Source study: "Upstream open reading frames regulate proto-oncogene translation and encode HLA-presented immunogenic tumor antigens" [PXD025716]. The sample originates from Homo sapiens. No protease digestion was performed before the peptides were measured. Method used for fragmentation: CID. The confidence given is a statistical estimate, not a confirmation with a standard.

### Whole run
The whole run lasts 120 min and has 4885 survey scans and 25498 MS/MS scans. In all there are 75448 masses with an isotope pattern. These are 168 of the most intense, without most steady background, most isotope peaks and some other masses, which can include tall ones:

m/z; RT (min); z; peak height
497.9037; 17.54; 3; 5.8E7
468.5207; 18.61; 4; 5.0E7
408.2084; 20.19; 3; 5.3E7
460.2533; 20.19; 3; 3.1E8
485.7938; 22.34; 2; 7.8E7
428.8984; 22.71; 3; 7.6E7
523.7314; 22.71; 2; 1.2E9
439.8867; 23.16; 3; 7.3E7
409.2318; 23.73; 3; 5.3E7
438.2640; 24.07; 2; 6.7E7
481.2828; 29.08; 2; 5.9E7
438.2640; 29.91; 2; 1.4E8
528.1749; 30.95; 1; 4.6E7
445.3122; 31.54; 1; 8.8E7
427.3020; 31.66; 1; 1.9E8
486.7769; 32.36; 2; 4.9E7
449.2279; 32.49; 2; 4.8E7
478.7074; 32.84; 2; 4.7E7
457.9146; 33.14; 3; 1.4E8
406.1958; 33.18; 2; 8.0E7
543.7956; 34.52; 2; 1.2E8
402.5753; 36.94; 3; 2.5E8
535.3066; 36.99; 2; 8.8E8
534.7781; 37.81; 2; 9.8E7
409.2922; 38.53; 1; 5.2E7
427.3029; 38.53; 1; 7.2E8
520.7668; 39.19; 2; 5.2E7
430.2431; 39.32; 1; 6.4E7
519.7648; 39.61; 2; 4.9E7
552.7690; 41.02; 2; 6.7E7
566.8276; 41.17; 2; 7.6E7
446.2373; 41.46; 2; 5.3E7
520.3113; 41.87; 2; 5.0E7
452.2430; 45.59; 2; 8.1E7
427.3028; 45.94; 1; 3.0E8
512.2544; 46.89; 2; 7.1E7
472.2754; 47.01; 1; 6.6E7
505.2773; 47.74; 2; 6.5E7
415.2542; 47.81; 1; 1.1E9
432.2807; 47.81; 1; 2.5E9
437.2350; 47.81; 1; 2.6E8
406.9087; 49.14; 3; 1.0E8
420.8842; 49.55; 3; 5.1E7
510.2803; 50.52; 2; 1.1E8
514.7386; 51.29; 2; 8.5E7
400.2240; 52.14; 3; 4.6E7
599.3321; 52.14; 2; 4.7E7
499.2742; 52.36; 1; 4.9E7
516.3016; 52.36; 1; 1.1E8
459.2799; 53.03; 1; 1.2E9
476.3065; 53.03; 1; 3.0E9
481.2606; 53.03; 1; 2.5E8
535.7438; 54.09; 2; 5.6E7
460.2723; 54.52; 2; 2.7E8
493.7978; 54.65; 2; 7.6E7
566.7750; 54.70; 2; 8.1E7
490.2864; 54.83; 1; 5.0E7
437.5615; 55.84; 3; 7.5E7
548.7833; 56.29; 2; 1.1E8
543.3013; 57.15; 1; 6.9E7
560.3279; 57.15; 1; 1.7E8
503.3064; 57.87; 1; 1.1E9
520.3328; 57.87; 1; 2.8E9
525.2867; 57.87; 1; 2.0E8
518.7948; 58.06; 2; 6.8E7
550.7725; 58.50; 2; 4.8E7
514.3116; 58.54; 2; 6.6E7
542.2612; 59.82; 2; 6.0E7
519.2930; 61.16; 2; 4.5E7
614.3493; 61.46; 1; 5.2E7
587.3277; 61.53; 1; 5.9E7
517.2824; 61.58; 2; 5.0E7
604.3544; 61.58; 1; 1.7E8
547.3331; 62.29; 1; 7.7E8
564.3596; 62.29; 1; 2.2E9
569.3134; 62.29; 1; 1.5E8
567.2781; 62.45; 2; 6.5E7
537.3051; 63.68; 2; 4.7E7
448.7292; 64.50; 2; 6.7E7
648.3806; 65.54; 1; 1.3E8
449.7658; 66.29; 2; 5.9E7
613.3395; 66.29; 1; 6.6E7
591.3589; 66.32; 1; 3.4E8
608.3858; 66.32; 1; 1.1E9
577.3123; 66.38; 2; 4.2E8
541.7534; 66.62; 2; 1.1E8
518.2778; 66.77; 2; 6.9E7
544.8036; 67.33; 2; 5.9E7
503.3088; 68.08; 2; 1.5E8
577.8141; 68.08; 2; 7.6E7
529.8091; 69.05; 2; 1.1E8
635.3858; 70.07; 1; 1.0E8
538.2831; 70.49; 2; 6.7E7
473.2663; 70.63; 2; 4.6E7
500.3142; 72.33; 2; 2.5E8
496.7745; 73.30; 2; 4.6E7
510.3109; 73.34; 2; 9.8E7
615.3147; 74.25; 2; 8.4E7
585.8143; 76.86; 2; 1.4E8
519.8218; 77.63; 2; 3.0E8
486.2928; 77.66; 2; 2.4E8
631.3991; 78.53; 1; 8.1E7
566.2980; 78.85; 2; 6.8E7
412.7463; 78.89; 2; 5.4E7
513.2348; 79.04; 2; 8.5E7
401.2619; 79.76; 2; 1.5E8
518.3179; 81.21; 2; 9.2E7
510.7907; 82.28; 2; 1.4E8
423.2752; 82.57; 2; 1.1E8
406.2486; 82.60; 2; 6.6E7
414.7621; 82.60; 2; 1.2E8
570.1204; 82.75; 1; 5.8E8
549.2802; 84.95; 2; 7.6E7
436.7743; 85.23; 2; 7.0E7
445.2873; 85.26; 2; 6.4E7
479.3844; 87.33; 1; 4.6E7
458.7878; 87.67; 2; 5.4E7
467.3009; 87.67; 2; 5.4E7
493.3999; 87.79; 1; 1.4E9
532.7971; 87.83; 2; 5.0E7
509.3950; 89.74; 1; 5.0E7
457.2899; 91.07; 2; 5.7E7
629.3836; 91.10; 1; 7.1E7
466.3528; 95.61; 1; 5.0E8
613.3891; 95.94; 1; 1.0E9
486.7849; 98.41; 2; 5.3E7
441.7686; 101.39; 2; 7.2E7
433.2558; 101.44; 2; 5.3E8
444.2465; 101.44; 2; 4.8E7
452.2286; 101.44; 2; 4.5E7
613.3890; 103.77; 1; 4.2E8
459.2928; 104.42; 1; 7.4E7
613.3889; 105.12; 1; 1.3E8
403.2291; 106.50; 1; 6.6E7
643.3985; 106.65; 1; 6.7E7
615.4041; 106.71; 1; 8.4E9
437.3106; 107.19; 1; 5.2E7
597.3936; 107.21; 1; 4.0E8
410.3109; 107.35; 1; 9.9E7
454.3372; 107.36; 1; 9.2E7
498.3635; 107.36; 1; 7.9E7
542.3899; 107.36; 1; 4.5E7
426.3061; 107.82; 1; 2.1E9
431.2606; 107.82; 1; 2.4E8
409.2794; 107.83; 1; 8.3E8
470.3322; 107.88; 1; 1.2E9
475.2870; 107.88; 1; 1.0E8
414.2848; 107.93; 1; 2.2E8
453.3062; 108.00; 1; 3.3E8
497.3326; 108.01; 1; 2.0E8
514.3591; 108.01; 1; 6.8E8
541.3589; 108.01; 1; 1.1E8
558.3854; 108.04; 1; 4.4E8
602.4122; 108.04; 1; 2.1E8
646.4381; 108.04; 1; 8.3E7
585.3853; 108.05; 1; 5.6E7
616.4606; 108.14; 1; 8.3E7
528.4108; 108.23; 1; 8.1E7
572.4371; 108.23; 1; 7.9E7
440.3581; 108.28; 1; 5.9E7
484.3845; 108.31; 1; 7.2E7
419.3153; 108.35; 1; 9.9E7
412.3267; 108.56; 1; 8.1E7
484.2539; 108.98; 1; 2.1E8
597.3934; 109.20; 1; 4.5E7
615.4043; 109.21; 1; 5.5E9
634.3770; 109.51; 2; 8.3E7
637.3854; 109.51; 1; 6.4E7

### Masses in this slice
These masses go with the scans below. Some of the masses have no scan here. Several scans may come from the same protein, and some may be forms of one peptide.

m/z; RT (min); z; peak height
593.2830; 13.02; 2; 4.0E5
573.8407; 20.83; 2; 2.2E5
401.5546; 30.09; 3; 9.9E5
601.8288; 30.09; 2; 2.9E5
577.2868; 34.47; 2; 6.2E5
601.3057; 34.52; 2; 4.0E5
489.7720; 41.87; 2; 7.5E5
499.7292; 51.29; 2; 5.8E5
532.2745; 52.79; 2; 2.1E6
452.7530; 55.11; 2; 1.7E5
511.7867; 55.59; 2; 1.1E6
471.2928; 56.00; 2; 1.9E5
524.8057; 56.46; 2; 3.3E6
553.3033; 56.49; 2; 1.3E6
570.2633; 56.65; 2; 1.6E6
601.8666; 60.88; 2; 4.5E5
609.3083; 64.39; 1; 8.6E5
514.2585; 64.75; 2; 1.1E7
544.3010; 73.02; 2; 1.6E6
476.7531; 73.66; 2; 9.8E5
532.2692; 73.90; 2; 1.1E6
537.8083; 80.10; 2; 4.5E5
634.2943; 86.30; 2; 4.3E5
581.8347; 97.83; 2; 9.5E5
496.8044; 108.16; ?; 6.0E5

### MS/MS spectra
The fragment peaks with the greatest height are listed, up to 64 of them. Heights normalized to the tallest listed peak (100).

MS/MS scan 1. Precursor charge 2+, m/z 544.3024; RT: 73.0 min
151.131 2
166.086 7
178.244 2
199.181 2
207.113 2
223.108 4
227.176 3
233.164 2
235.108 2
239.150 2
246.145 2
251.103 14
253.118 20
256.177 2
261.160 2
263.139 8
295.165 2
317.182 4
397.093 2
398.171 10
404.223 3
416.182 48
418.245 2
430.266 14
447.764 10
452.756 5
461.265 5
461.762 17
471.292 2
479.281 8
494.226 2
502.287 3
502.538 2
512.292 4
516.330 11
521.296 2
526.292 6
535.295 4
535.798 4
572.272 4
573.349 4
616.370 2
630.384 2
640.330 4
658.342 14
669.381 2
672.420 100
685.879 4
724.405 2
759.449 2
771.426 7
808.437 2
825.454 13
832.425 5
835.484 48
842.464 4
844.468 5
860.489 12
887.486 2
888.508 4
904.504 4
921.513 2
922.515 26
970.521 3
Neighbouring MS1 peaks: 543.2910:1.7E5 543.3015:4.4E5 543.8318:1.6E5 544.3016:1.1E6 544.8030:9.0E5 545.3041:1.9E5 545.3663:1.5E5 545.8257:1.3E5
Sequence: VRFLGVYSF (near certain, 99%)
Protein: Phospholipid phosphatase-related protein type 2 (PLPPR2, Q96GM1)
Fragment assignments: y1 = 166.086; int. YS-CO = 223.108; int. FL-CO = 233.164; y2-H2O = 235.108; b2-NH3 = 239.150; int. YS = 251.103; y2 = 253.118; b2 = 256.177; int. FL = 261.160; int. VY = 263.139; y3-H2O = 398.171; y3 = 416.182; b7^2 = 418.245; b8-H2O^2 = 452.756; b8^2 = 461.762; b4 = 516.330; parent-H2O^2 = 535.295; parent-H2O^2 13C = 535.798; y5 = 572.272; b5 = 573.349; b6 = 672.420; y7 = 832.425; b7 = 835.484; b8-H2O = 904.504; b8 = 922.515; y8-H2O = 970.521

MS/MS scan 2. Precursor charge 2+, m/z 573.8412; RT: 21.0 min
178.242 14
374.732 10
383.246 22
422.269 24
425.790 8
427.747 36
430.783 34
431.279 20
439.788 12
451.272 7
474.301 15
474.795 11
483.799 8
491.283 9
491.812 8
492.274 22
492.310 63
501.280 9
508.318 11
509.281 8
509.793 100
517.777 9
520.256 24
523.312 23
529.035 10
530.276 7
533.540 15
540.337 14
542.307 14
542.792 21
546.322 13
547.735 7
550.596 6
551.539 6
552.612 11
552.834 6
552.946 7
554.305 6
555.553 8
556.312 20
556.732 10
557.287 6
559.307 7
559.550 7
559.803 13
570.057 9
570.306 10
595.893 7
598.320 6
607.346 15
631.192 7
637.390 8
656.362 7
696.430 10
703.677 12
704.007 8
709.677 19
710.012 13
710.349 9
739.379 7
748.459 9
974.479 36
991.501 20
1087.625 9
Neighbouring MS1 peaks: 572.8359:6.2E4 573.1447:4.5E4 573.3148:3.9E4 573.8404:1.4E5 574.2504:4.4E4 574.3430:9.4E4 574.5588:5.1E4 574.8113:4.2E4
Sequence: RRINPKISY (near certain, 99%)
Protein: Sushi domain-containing protein 1 (SUSD1, Q6UWL2)
Fragment assignments: b6-NH3^2 = 374.732; b6^2 = 383.246; b7-H2O^2 = 430.783; b7-NH3^2 = 431.279; b7^2 = 439.788; b8-H2O^2 = 474.301; b8-NH3^2 = 474.795; b4-NH3 = 523.312; b4 = 540.337; y5 = 607.346; b5 = 637.390; b6-NH3 = 748.459

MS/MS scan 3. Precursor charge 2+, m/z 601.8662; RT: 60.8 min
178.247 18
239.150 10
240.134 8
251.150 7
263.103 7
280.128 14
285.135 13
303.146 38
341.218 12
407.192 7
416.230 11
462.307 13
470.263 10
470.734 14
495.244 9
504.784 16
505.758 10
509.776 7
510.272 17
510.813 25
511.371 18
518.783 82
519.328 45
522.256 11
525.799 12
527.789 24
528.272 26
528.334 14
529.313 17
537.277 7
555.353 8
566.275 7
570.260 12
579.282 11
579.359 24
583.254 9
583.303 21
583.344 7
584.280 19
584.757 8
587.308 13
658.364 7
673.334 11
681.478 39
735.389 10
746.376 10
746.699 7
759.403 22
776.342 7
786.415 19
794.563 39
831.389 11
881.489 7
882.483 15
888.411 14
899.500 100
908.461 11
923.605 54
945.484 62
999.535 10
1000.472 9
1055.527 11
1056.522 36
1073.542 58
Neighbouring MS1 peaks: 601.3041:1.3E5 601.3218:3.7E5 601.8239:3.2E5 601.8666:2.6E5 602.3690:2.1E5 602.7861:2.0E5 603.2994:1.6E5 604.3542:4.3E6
Sequence: KRILGLLENF (near certain, 99%)
Protein: Beta-catenin-like protein 1 (CTNNBL1, Q8WYA6)
Fragment assignments: y2-NH3 = 263.103; y2 = 280.128; b8^2 = 462.307; int. LLEN = 470.263; b9-NH3^2 = 510.813; b4 = 511.371; b9^2 = 519.328; y4 = 522.256; b6 = 681.478; b7 = 794.563; b8 = 923.605
Another precursor seems to contribute: KQWTEILHF (2+, m/z 601.32): y2 = 303.146; y3 = 416.230; y4 = 529.313; b5 = 673.334; y6 = 759.403; b6 = 786.415; b7 = 899.500; y7 = 945.484; y8 = 1073.542

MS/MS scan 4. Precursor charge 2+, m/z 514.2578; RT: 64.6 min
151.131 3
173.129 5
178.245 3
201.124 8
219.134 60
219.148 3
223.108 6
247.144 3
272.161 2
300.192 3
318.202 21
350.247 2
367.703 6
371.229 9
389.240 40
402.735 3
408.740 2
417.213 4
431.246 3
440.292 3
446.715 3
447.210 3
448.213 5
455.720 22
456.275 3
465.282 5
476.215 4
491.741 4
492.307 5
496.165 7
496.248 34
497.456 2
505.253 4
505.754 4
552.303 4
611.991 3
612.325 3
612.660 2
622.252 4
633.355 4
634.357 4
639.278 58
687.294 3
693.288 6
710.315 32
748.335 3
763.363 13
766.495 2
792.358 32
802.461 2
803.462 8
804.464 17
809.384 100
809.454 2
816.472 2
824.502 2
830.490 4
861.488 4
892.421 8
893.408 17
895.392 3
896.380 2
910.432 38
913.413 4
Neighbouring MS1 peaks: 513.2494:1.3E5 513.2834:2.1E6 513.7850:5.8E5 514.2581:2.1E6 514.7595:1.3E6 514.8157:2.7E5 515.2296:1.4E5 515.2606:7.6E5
Sequence: VFDNYAVTV (near certain, 99%)
Protein: Cell division control protein 42 homolog (CDC42, P60953)
Fragment assignments: y2-H2O = 201.124; y2 = 219.134; a2 = 219.148; b2 = 247.144; int. AVT = 272.161; y3-H2O = 300.192; y3 = 318.202; y4-H2O = 371.229; y4 = 389.240; b4 = 476.215; parent-H2O^2 = 505.253; parent-H2O^2 13C = 505.754; y5 = 552.303; b5-NH3 = 622.252; b5 = 639.278; b6-NH3 = 693.288; b6 = 710.315; y7-H2O = 763.363; b7-NH3 = 792.358; b7 = 809.384; b8-H2O = 892.421; b8-NH3 = 893.408; b8 = 910.432

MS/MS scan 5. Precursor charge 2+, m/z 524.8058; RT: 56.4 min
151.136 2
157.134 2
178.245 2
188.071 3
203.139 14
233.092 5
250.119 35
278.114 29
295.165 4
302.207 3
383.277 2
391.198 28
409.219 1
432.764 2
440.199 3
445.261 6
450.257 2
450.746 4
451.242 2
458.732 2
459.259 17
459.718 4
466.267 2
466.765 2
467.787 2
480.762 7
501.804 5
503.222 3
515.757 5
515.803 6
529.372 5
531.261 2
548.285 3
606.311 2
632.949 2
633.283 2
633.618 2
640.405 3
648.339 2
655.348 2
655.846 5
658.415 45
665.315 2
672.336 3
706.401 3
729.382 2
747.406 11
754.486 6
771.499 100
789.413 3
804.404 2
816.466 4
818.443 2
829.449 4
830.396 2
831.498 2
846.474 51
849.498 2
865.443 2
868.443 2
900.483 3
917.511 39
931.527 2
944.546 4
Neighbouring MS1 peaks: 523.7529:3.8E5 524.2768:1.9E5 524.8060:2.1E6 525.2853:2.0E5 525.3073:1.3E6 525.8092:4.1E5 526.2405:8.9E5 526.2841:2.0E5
Sequence: NYIEKVVAI (near certain, 99%)
Protein: Abl interactor 1 (ABI1, Q8IZP0)
Fragment assignments: y2 = 203.139; a2 = 250.119; b2 = 278.114; y3 = 302.207; b3 = 391.198; b8-H2O^2 = 450.257; b8-NH3^2 = 450.746; b8^2 = 459.259; y8^2 = 467.787; parent-H2O^2 = 515.803; y5 = 529.372; y6-H2O = 640.405; b5 = 648.339; y6 = 658.415; b6 = 747.406; y7 = 771.499; b7-NH3 = 829.449; b7 = 846.474; b8-NH3 = 900.483; b8 = 917.511

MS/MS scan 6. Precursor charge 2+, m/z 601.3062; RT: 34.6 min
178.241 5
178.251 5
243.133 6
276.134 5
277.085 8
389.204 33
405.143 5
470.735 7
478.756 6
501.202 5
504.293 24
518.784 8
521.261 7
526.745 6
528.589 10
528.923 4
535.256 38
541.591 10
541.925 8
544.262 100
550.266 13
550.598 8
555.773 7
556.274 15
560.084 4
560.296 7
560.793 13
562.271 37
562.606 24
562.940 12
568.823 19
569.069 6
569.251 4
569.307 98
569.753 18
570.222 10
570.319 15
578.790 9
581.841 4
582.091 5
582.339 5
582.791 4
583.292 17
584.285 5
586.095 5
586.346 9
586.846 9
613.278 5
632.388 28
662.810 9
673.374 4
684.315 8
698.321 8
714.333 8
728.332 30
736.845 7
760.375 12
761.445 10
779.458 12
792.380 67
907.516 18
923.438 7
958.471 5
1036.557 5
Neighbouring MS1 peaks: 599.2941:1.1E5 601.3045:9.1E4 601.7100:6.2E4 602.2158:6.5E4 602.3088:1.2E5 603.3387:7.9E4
Sequence: SRFIKFQEM(+15.99) (near certain, 99%)
Protein: DNA replication licensing factor MCM7 (MCM7, P33993)
Fragment assignments: y2-H2O = 277.085; y3-H2O = 405.143; y7-H2O^2 = 470.735; b4 = 504.293; b8^2 = 518.784; parent-CH4SO^2 = 569.307; y4 = 570.222; b5 = 632.388; y5 = 698.321; b6-H2O = 761.445; b6 = 779.458; b7 = 907.516; y7 = 958.471; b8 = 1036.557

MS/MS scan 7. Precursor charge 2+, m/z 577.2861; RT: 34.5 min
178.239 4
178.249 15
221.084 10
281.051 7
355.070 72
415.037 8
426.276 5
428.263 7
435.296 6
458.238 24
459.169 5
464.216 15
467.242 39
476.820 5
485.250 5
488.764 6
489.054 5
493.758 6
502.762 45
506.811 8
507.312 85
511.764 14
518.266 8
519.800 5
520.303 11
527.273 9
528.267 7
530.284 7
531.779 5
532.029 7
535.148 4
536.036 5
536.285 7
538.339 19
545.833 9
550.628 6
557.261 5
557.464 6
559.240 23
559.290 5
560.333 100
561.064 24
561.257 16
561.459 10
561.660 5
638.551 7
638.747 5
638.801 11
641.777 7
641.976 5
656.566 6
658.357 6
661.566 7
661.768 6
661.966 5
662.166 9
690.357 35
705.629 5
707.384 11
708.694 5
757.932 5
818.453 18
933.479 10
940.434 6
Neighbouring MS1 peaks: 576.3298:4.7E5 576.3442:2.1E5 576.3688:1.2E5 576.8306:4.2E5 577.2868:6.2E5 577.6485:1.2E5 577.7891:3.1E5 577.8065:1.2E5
Sequence: ARLSFDKDAM (near certain, 98%)
Protein: Transaldolase (TALDO1, P37837)
Fragment assignments: b4 = 428.263; b8-H2O^2 = 458.238; y4 = 464.216; b8^2 = 467.242; b9-H2O^2 = 493.758; b9^2 = 502.762; b6 = 690.357; b7 = 818.453; b8 = 933.479

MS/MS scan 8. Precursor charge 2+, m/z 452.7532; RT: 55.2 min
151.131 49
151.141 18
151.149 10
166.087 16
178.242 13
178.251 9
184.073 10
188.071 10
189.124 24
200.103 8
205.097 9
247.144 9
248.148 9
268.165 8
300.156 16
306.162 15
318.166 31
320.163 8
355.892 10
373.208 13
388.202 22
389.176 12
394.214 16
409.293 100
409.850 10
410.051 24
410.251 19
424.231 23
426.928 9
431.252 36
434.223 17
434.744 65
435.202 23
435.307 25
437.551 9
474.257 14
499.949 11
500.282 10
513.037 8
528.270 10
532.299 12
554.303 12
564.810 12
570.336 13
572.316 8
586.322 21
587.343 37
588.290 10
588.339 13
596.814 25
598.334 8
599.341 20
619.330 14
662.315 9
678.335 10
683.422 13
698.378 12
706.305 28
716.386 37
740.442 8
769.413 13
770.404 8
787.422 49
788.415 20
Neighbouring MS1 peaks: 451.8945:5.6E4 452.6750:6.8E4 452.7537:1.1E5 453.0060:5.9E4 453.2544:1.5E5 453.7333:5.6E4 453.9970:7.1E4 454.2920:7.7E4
Sequence: ATISTLEAV (near certain, 99%)
Protein: Protein CREG1 (CREG1, O75629)
Fragment assignments: y2 = 189.124; b3-H2O = 268.165; y3-H2O = 300.156; y3 = 318.166; b4 = 373.208; y4 = 431.252; b5 = 474.257; y5 = 532.299; b6 = 587.343; y6 = 619.330; b7-H2O = 698.378; b7 = 716.386; b8-H2O = 769.413; b8 = 787.422

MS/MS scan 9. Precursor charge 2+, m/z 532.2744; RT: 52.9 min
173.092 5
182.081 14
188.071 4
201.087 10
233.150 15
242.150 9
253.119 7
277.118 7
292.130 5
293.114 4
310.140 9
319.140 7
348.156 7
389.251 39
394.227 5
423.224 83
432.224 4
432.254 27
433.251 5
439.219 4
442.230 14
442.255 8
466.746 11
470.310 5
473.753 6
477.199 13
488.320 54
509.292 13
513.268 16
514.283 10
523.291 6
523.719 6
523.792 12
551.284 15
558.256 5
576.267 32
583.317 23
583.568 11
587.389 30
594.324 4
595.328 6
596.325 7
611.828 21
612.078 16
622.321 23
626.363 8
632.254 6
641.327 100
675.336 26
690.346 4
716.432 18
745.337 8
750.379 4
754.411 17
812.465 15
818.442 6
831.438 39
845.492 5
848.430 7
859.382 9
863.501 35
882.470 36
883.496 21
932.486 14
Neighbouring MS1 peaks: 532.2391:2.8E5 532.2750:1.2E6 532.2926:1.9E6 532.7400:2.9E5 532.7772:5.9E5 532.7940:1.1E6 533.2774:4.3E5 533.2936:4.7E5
Sequence: AELQAQIQY (near certain, 99%)
Protein: Neurofilament light polypeptide (NEFL, P07196)
Fragment assignments: a2 = 173.092; y1 = 182.081; b2 = 201.087; y2-H2O = 292.130; y2-NH3 = 293.114; y2 = 310.140; y3 = 423.224; b4 = 442.230; b5 = 513.268; y4 = 551.284; y5 = 622.321; b6 = 641.327; y6 = 750.379; b7 = 754.411; b8 = 882.470
Another precursor seems to contribute: AEFEVVRTI (2+, m/z 532.29): y2 = 233.150; b3 = 348.156; y3 = 389.251; b4 = 477.199; y4 = 488.320; b5 = 576.267; y5 = 587.389; b6 = 675.336; y6 = 716.432; b7 = 831.438; y7 = 863.501; b8 = 932.486

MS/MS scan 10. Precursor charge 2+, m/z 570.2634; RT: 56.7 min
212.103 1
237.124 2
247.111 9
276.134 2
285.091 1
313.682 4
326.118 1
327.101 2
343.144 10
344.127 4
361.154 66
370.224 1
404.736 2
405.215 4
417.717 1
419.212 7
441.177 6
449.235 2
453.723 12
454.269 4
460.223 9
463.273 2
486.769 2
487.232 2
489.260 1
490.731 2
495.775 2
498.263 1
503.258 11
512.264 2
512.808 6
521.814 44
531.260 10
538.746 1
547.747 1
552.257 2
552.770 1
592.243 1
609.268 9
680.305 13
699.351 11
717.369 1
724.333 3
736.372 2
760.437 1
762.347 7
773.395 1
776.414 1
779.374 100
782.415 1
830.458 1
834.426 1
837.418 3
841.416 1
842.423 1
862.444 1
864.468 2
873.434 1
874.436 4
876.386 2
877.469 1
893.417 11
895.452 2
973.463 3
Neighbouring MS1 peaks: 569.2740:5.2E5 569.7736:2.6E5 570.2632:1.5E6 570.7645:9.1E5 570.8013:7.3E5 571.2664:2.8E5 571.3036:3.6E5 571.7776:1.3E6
Sequence: YYNPAAVNPM (near certain, 99%)
Protein: Arginine/serine-rich coiled-coil protein 2 (RSRC2, Q7L4I2)
Fragment assignments: int. NP = 212.103; y2 = 247.111; y3-H2O = 343.144; y3-NH3 = 344.127; y3 = 361.154; b3 = 441.177; y4 = 460.223; y5 = 531.260; b5-NH3 = 592.243; b5 = 609.268; b6 = 680.305; y7 = 699.351; b7-NH3 = 762.347; b7 = 779.374; b8-NH3 = 876.386; b8 = 893.417

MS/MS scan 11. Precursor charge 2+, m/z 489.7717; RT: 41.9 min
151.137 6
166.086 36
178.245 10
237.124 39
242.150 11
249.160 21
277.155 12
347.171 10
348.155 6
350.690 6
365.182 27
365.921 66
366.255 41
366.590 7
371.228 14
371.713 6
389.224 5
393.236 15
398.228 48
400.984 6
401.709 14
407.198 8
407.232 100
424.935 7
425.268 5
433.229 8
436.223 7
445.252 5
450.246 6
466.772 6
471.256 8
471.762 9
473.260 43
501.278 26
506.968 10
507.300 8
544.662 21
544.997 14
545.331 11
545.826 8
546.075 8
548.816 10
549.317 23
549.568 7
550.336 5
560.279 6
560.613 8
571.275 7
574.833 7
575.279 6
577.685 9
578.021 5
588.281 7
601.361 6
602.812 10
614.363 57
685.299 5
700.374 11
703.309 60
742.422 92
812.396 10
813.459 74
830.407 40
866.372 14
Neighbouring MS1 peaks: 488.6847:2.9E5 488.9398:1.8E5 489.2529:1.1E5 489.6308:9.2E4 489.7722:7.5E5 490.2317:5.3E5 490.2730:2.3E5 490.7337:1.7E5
Sequence: SRASVIQAF (near certain, 99%)
Protein: Endoplasmic reticulum membrane adapter protein XK (XK, P51811)
Fragment assignments: y1 = 166.086; y2 = 237.124; int. IQ = 242.150; y3-H2O = 347.171; y3-NH3 = 348.155; y3 = 365.182; int. ASVI = 371.228; b7^2 = 371.713; b8-H2O^2 = 398.228; b8^2 = 407.232; b5 = 501.278; b6 = 614.363; b7 = 742.422; b8 = 813.459
Another precursor seems to contribute: IYDTHSLM (2+, m/z 490.23): b2 = 277.155; y5 = 588.281; y6 = 703.309; b7 = 830.407; y7 = 866.372

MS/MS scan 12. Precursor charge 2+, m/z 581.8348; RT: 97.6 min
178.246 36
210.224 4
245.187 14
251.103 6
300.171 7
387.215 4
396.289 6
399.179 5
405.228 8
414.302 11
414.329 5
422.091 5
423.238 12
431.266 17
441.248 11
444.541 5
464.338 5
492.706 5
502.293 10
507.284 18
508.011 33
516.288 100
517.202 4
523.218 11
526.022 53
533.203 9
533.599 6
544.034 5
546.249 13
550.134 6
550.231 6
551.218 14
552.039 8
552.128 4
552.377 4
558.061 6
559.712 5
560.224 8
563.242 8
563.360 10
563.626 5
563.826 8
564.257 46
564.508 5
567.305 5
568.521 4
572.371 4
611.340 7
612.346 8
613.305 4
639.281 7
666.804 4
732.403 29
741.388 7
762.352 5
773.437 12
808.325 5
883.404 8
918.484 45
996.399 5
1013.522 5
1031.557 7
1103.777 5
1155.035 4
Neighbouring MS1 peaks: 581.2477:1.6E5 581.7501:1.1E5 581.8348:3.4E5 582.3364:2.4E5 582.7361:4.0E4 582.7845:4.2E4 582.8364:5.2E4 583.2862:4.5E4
Sequence: SRFDLLWLI (very likely, 90%)
Protein: DNA replication licensing factor MCM7 (MCM7, P33993)
Fragment assignments: y2 = 245.187; y3 = 431.266; b8-H2O^2 = 507.284; b8^2 = 516.288; b6 = 732.403; b7 = 918.484

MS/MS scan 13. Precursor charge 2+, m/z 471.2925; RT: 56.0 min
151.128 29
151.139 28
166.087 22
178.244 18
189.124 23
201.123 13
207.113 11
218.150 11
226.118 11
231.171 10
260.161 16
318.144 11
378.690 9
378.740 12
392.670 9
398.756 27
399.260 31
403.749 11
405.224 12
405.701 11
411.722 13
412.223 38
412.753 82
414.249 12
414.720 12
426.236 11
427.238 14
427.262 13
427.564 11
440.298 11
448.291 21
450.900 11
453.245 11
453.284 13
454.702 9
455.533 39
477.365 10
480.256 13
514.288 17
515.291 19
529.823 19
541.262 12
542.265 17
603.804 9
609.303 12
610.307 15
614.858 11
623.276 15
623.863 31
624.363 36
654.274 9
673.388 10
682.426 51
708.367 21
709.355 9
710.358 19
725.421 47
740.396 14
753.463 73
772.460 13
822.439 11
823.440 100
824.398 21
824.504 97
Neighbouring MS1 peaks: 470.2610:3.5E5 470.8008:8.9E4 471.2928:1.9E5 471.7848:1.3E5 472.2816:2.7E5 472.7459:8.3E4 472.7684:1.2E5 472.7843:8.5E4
Sequence: GLIRELAAV (very likely, 95%)
Protein: BRD4-interacting chromatin-remodeling complex-associated protein (BICRA, Q9NZM4)
Fragment assignments: y2 = 189.124; y3 = 260.161; b8-H2O^2 = 403.749; b8^2 = 412.753; b4 = 440.298; b6 = 682.426; b7 = 753.463; b8 = 824.504

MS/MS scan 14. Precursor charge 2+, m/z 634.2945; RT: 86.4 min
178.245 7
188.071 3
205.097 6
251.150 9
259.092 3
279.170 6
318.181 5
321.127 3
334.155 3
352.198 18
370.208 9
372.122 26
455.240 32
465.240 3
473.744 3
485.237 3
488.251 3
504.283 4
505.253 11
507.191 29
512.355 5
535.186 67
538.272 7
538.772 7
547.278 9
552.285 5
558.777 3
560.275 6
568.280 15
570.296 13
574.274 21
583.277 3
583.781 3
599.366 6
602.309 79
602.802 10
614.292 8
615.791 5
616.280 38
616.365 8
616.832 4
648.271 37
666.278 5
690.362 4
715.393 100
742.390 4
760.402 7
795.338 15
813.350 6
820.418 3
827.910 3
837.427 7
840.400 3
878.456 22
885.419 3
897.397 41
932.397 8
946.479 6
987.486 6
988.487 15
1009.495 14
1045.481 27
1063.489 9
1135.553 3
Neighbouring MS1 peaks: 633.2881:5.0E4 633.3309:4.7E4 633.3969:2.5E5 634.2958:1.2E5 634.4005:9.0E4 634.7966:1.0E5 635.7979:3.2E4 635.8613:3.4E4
Sequence: EEMYLFHIW (near certain, 99%)
Protein: Sushi domain-containing protein 1 (SUSD1, Q6UWL2)
Fragment assignments: y1 = 205.097; int. HI = 251.150; b2 = 259.092; y2 = 318.181; b3-H2O = 372.122; y3 = 455.240; y7^2 = 505.253; b4-H2O = 535.186; y4 = 602.309; b5-H2O = 648.271; b5 = 666.278; y5 = 715.393; b6-H2O = 795.338; b6 = 813.350; y6 = 878.456; b7-H2O = 932.397; y7 = 1009.495; b8-H2O = 1045.481; b8 = 1063.489

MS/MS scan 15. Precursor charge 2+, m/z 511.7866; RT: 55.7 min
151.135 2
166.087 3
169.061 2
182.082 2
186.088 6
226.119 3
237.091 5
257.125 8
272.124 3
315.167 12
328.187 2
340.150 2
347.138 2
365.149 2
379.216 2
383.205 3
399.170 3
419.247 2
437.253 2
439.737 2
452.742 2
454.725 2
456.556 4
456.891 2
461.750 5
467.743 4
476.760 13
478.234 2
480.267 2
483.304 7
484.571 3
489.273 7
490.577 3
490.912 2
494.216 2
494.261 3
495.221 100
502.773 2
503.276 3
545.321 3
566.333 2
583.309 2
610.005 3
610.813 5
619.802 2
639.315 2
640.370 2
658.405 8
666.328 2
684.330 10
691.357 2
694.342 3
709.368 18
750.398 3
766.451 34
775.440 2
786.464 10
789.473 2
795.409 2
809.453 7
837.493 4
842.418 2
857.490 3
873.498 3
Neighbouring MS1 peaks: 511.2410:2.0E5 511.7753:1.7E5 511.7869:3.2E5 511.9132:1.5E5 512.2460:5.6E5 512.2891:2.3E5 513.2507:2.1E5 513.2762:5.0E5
Sequence: NAAPLVKYF (very likely, 95%)
Protein: Adenylate kinase isoenzyme 5 (AK5, Q9Y6K8)
Fragment assignments: y1 = 166.087; b2-NH3 = 169.061; b2 = 186.088; b3 = 257.125; y7^2 = 419.247; parent-NH3^2 = 503.276; b6 = 566.333; y6 = 766.451; y7 = 837.493; b8 = 857.490
Another precursor seems to contribute: ARFGLIQSM (2+, m/z 511.78): y2 = 237.091; y3 = 365.149; y4 = 478.234; b5 = 545.321; b6 = 658.405; b7 = 786.464; y7 = 795.409; b8 = 873.498

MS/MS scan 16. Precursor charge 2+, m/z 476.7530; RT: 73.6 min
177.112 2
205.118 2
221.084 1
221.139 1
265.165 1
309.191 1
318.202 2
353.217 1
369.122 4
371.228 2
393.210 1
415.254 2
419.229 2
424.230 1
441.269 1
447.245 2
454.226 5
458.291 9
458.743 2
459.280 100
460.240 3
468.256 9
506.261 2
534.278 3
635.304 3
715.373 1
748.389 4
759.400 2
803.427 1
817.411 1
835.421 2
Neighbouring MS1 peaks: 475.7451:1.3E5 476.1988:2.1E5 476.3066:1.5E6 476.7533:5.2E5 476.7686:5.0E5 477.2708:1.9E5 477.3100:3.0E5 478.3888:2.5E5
Sequence: SLAFSEISV (toss-up, 45%); TVFASELSV (toss-up, 45%)
Protein: Complement component C9 (C9, P02748), if the peptide is right
Fragment assignments for the first candidate: y2 = 205.118; y3 = 318.202; b4 = 419.229; y4 = 447.245; b5 = 506.261; y5 = 534.278; b6 = 635.304; b7 = 748.389; b8-H2O = 817.411; b8 = 835.421

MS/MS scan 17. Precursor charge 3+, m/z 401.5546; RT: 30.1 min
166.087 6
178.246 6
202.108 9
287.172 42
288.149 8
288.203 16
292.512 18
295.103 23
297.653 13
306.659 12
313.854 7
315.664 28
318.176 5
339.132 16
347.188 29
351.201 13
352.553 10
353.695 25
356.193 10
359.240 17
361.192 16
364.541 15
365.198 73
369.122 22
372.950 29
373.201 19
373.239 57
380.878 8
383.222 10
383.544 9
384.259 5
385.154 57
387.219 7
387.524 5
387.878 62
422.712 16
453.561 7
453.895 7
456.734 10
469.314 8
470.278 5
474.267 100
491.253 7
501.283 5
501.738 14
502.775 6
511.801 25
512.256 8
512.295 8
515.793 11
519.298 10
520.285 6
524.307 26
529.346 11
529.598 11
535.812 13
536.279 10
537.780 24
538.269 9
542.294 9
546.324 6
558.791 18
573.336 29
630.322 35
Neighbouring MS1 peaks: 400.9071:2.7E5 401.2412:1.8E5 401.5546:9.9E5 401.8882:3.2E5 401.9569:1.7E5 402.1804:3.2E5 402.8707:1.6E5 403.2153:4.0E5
Sequence: GRVSTEVDARL (near certain, 99%)
Protein: Transaldolase (TALDO1, P37837)
Fragment assignments: y5^2 = 287.172; y2 = 288.203; b6-H2O^2 = 306.659; b6^2 = 315.664; b7-H2O^2 = 356.193; y3 = 359.240; b7^2 = 365.198; b8^2 = 422.712; y4 = 474.267; b5 = 501.283; b10^2 = 536.279; y5 = 573.336; b6 = 630.322

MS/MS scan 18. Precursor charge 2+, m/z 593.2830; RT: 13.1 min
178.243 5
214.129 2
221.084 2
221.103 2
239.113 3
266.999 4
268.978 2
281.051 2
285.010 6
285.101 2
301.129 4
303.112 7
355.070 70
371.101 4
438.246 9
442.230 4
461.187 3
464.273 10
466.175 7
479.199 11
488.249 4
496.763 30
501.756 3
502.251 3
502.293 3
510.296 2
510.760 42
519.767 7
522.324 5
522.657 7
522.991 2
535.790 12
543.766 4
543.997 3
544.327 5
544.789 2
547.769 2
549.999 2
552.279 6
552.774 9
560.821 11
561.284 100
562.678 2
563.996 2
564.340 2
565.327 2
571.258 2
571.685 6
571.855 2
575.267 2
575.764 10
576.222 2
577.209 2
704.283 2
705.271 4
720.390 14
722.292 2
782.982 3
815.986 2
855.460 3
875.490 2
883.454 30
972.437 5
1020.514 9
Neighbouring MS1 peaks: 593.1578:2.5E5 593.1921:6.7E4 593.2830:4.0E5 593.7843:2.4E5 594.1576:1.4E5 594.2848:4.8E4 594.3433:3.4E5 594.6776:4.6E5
Sequence: GRHIQQYHM(+15.99) (near certain, 99%)
Protein: Protein OS-9 (OS9, Q13438)
Fragment assignments: b2 = 214.129; y2-CH4SO = 239.113; y2-H2O = 285.101; y2 = 303.112; b7^2 = 442.230; b4 = 464.273; y3 = 466.175; b8-H2O^2 = 501.756; b8-NH3^2 = 502.251; b8^2 = 510.760; parent-CH4SO^2 = 561.284; y4-H2O = 576.222; y4-NH3 = 577.209; y5-NH3 = 705.271; b6 = 720.390; y5 = 722.292; a7 = 855.460; b7 = 883.454; y7 = 972.437; b8 = 1020.514

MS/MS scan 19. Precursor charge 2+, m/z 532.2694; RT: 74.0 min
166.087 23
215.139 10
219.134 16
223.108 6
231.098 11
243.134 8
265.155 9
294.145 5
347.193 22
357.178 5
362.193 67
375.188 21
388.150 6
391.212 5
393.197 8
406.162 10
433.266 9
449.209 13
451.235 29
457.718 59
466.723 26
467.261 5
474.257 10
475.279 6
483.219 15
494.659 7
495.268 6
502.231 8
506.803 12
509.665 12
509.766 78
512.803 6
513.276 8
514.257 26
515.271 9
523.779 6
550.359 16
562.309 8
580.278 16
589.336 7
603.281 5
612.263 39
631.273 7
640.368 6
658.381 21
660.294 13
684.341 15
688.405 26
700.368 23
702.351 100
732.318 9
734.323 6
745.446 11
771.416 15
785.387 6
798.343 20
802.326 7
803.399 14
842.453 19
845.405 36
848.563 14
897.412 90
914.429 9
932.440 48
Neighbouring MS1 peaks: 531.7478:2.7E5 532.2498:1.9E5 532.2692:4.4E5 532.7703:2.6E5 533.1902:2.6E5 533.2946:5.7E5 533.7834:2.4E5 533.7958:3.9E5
Sequence: QEIMSITEL (near certain, 99%)
Protein: Transcription factor NF-E2 45 kDa subunit (NFE2, Q16621)
Fragment assignments: y2-H2O = 243.134; y3 = 362.193; y4 = 475.279; b4 = 502.231; y5 = 562.309; b6-H2O = 684.341; b6 = 702.351; b7-H2O = 785.387; b7 = 803.399; b8-H2O = 914.429; b8 = 932.440
Another precursor seems to contribute: AEGPQEWVF (2+, m/z 531.75): y1 = 166.087; y2 = 265.155; y3 = 451.235; b5 = 483.219; y4 = 580.278; b6 = 612.263; b7 = 798.343; b8 = 897.412

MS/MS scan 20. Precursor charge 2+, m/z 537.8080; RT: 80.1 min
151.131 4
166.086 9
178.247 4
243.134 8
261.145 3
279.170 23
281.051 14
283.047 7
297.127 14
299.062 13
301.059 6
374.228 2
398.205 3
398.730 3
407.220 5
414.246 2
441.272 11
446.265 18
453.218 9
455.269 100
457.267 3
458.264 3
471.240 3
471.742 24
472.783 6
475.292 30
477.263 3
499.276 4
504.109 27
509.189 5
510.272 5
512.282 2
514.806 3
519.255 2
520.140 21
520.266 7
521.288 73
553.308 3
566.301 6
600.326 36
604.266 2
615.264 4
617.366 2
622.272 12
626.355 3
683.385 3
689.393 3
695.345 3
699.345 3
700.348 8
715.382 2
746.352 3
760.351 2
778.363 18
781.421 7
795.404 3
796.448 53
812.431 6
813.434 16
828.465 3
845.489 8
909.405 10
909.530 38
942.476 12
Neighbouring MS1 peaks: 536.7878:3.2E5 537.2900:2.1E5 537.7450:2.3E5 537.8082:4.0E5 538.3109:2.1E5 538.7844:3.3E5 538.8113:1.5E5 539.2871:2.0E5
Sequence: GRLSWPVLF (near certain, 99%)
Protein: Tetratricopeptide repeat protein 4 (TTC4, O95801)
Fragment assignments: y1 = 166.086; y2 = 279.170; b7^2 = 398.730; b4 = 414.246; b8-H2O^2 = 446.265; b8^2 = 455.269; y4 = 475.292; b5 = 600.326; b7 = 796.448; b8 = 909.530

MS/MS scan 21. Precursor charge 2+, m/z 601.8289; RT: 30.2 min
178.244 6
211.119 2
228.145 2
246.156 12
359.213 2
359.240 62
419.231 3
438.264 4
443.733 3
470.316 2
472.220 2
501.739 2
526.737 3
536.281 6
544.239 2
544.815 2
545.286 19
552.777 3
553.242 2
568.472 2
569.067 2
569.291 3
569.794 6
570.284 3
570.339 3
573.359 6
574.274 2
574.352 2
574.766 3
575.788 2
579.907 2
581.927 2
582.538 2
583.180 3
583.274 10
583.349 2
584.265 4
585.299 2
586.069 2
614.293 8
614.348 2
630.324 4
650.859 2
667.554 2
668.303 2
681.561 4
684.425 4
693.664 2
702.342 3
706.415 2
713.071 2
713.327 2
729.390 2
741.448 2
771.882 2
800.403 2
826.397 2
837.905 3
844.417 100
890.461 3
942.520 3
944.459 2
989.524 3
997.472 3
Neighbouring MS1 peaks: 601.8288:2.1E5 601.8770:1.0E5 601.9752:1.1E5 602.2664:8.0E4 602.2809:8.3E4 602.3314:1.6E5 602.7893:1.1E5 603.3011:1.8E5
Same neutral mass as scan 17, at another charge and at about the same time. Recurring here: scan 17's b6, b10^2 and y3.
Sequence: GRVSTEVDARL (near certain, 99%)
Protein: Transaldolase (TALDO1, P37837)
Fragment assignments: int. AR = 228.145; y3 = 359.240; b10^2 = 536.281; b6 = 630.324; b7 = 729.390; b8 = 844.417; y8 = 890.461; y9 = 989.524

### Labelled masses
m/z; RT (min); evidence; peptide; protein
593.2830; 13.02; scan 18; GRHIQQYHM(+15.99); OS9
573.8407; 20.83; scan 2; RRINPKISY; SUSD1
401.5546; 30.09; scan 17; GRVSTEVDARL; TALDO1
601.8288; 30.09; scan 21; GRVSTEVDARL; TALDO1
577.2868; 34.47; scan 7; ARLSFDKDAM; TALDO1
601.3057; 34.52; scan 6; SRFIKFQEM(+15.99); MCM7
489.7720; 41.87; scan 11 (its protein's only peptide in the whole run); SRASVIQAF; XK (rests on one peptide)
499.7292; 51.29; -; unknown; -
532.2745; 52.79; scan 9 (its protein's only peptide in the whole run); AELQAQIQY; NEFL (rests on one peptide)
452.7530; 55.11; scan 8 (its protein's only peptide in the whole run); ATISTLEAV; CREG1 (rests on one peptide)
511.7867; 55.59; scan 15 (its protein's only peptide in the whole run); NAAPLVKYF; AK5 (rests on one peptide)
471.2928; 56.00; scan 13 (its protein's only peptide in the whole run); GLIRELAAV; BICRA (rests on one peptide)
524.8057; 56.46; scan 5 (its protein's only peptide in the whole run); NYIEKVVAI; ABI1 (rests on one peptide)
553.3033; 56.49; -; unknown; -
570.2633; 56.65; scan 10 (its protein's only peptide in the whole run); YYNPAAVNPM; RSRC2 (rests on one peptide)
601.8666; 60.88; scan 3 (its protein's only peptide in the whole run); KRILGLLENF; CTNNBL1 (rests on one peptide)
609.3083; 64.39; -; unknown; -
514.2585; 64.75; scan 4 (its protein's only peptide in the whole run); VFDNYAVTV; CDC42 (rests on one peptide)
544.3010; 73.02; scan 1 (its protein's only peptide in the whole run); VRFLGVYSF; PLPPR2 (rests on one peptide)
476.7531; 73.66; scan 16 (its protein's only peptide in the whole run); SLAFSEISV (only a guess); C9, if the peptide is right (rests on one peptide)
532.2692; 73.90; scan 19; QEIMSITEL; NFE2
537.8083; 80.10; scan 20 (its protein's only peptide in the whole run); GRLSWPVLF; TTC4 (rests on one peptide)
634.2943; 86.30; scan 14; EEMYLFHIW; SUSD1
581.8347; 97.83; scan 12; SRFDLLWLI; MCM7
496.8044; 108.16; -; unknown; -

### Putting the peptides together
- Scans 2 and 14: 2 peptides of Sushi domain-containing protein 1 (SUSD1, Q6UWL2). These scans cover residues 319-327 and 518-526 of its 747 residues.
- Scans 6 and 12: 2 peptides of DNA replication licensing factor MCM7 (MCM7, P33993). These scans cover residues 227-235 and 513-521 of its 719 residues.
- Scans 7, 17 and 21: 2 peptides of Transaldolase (TALDO1, P37837). These scans cover residues 101-118 of its 337 residues.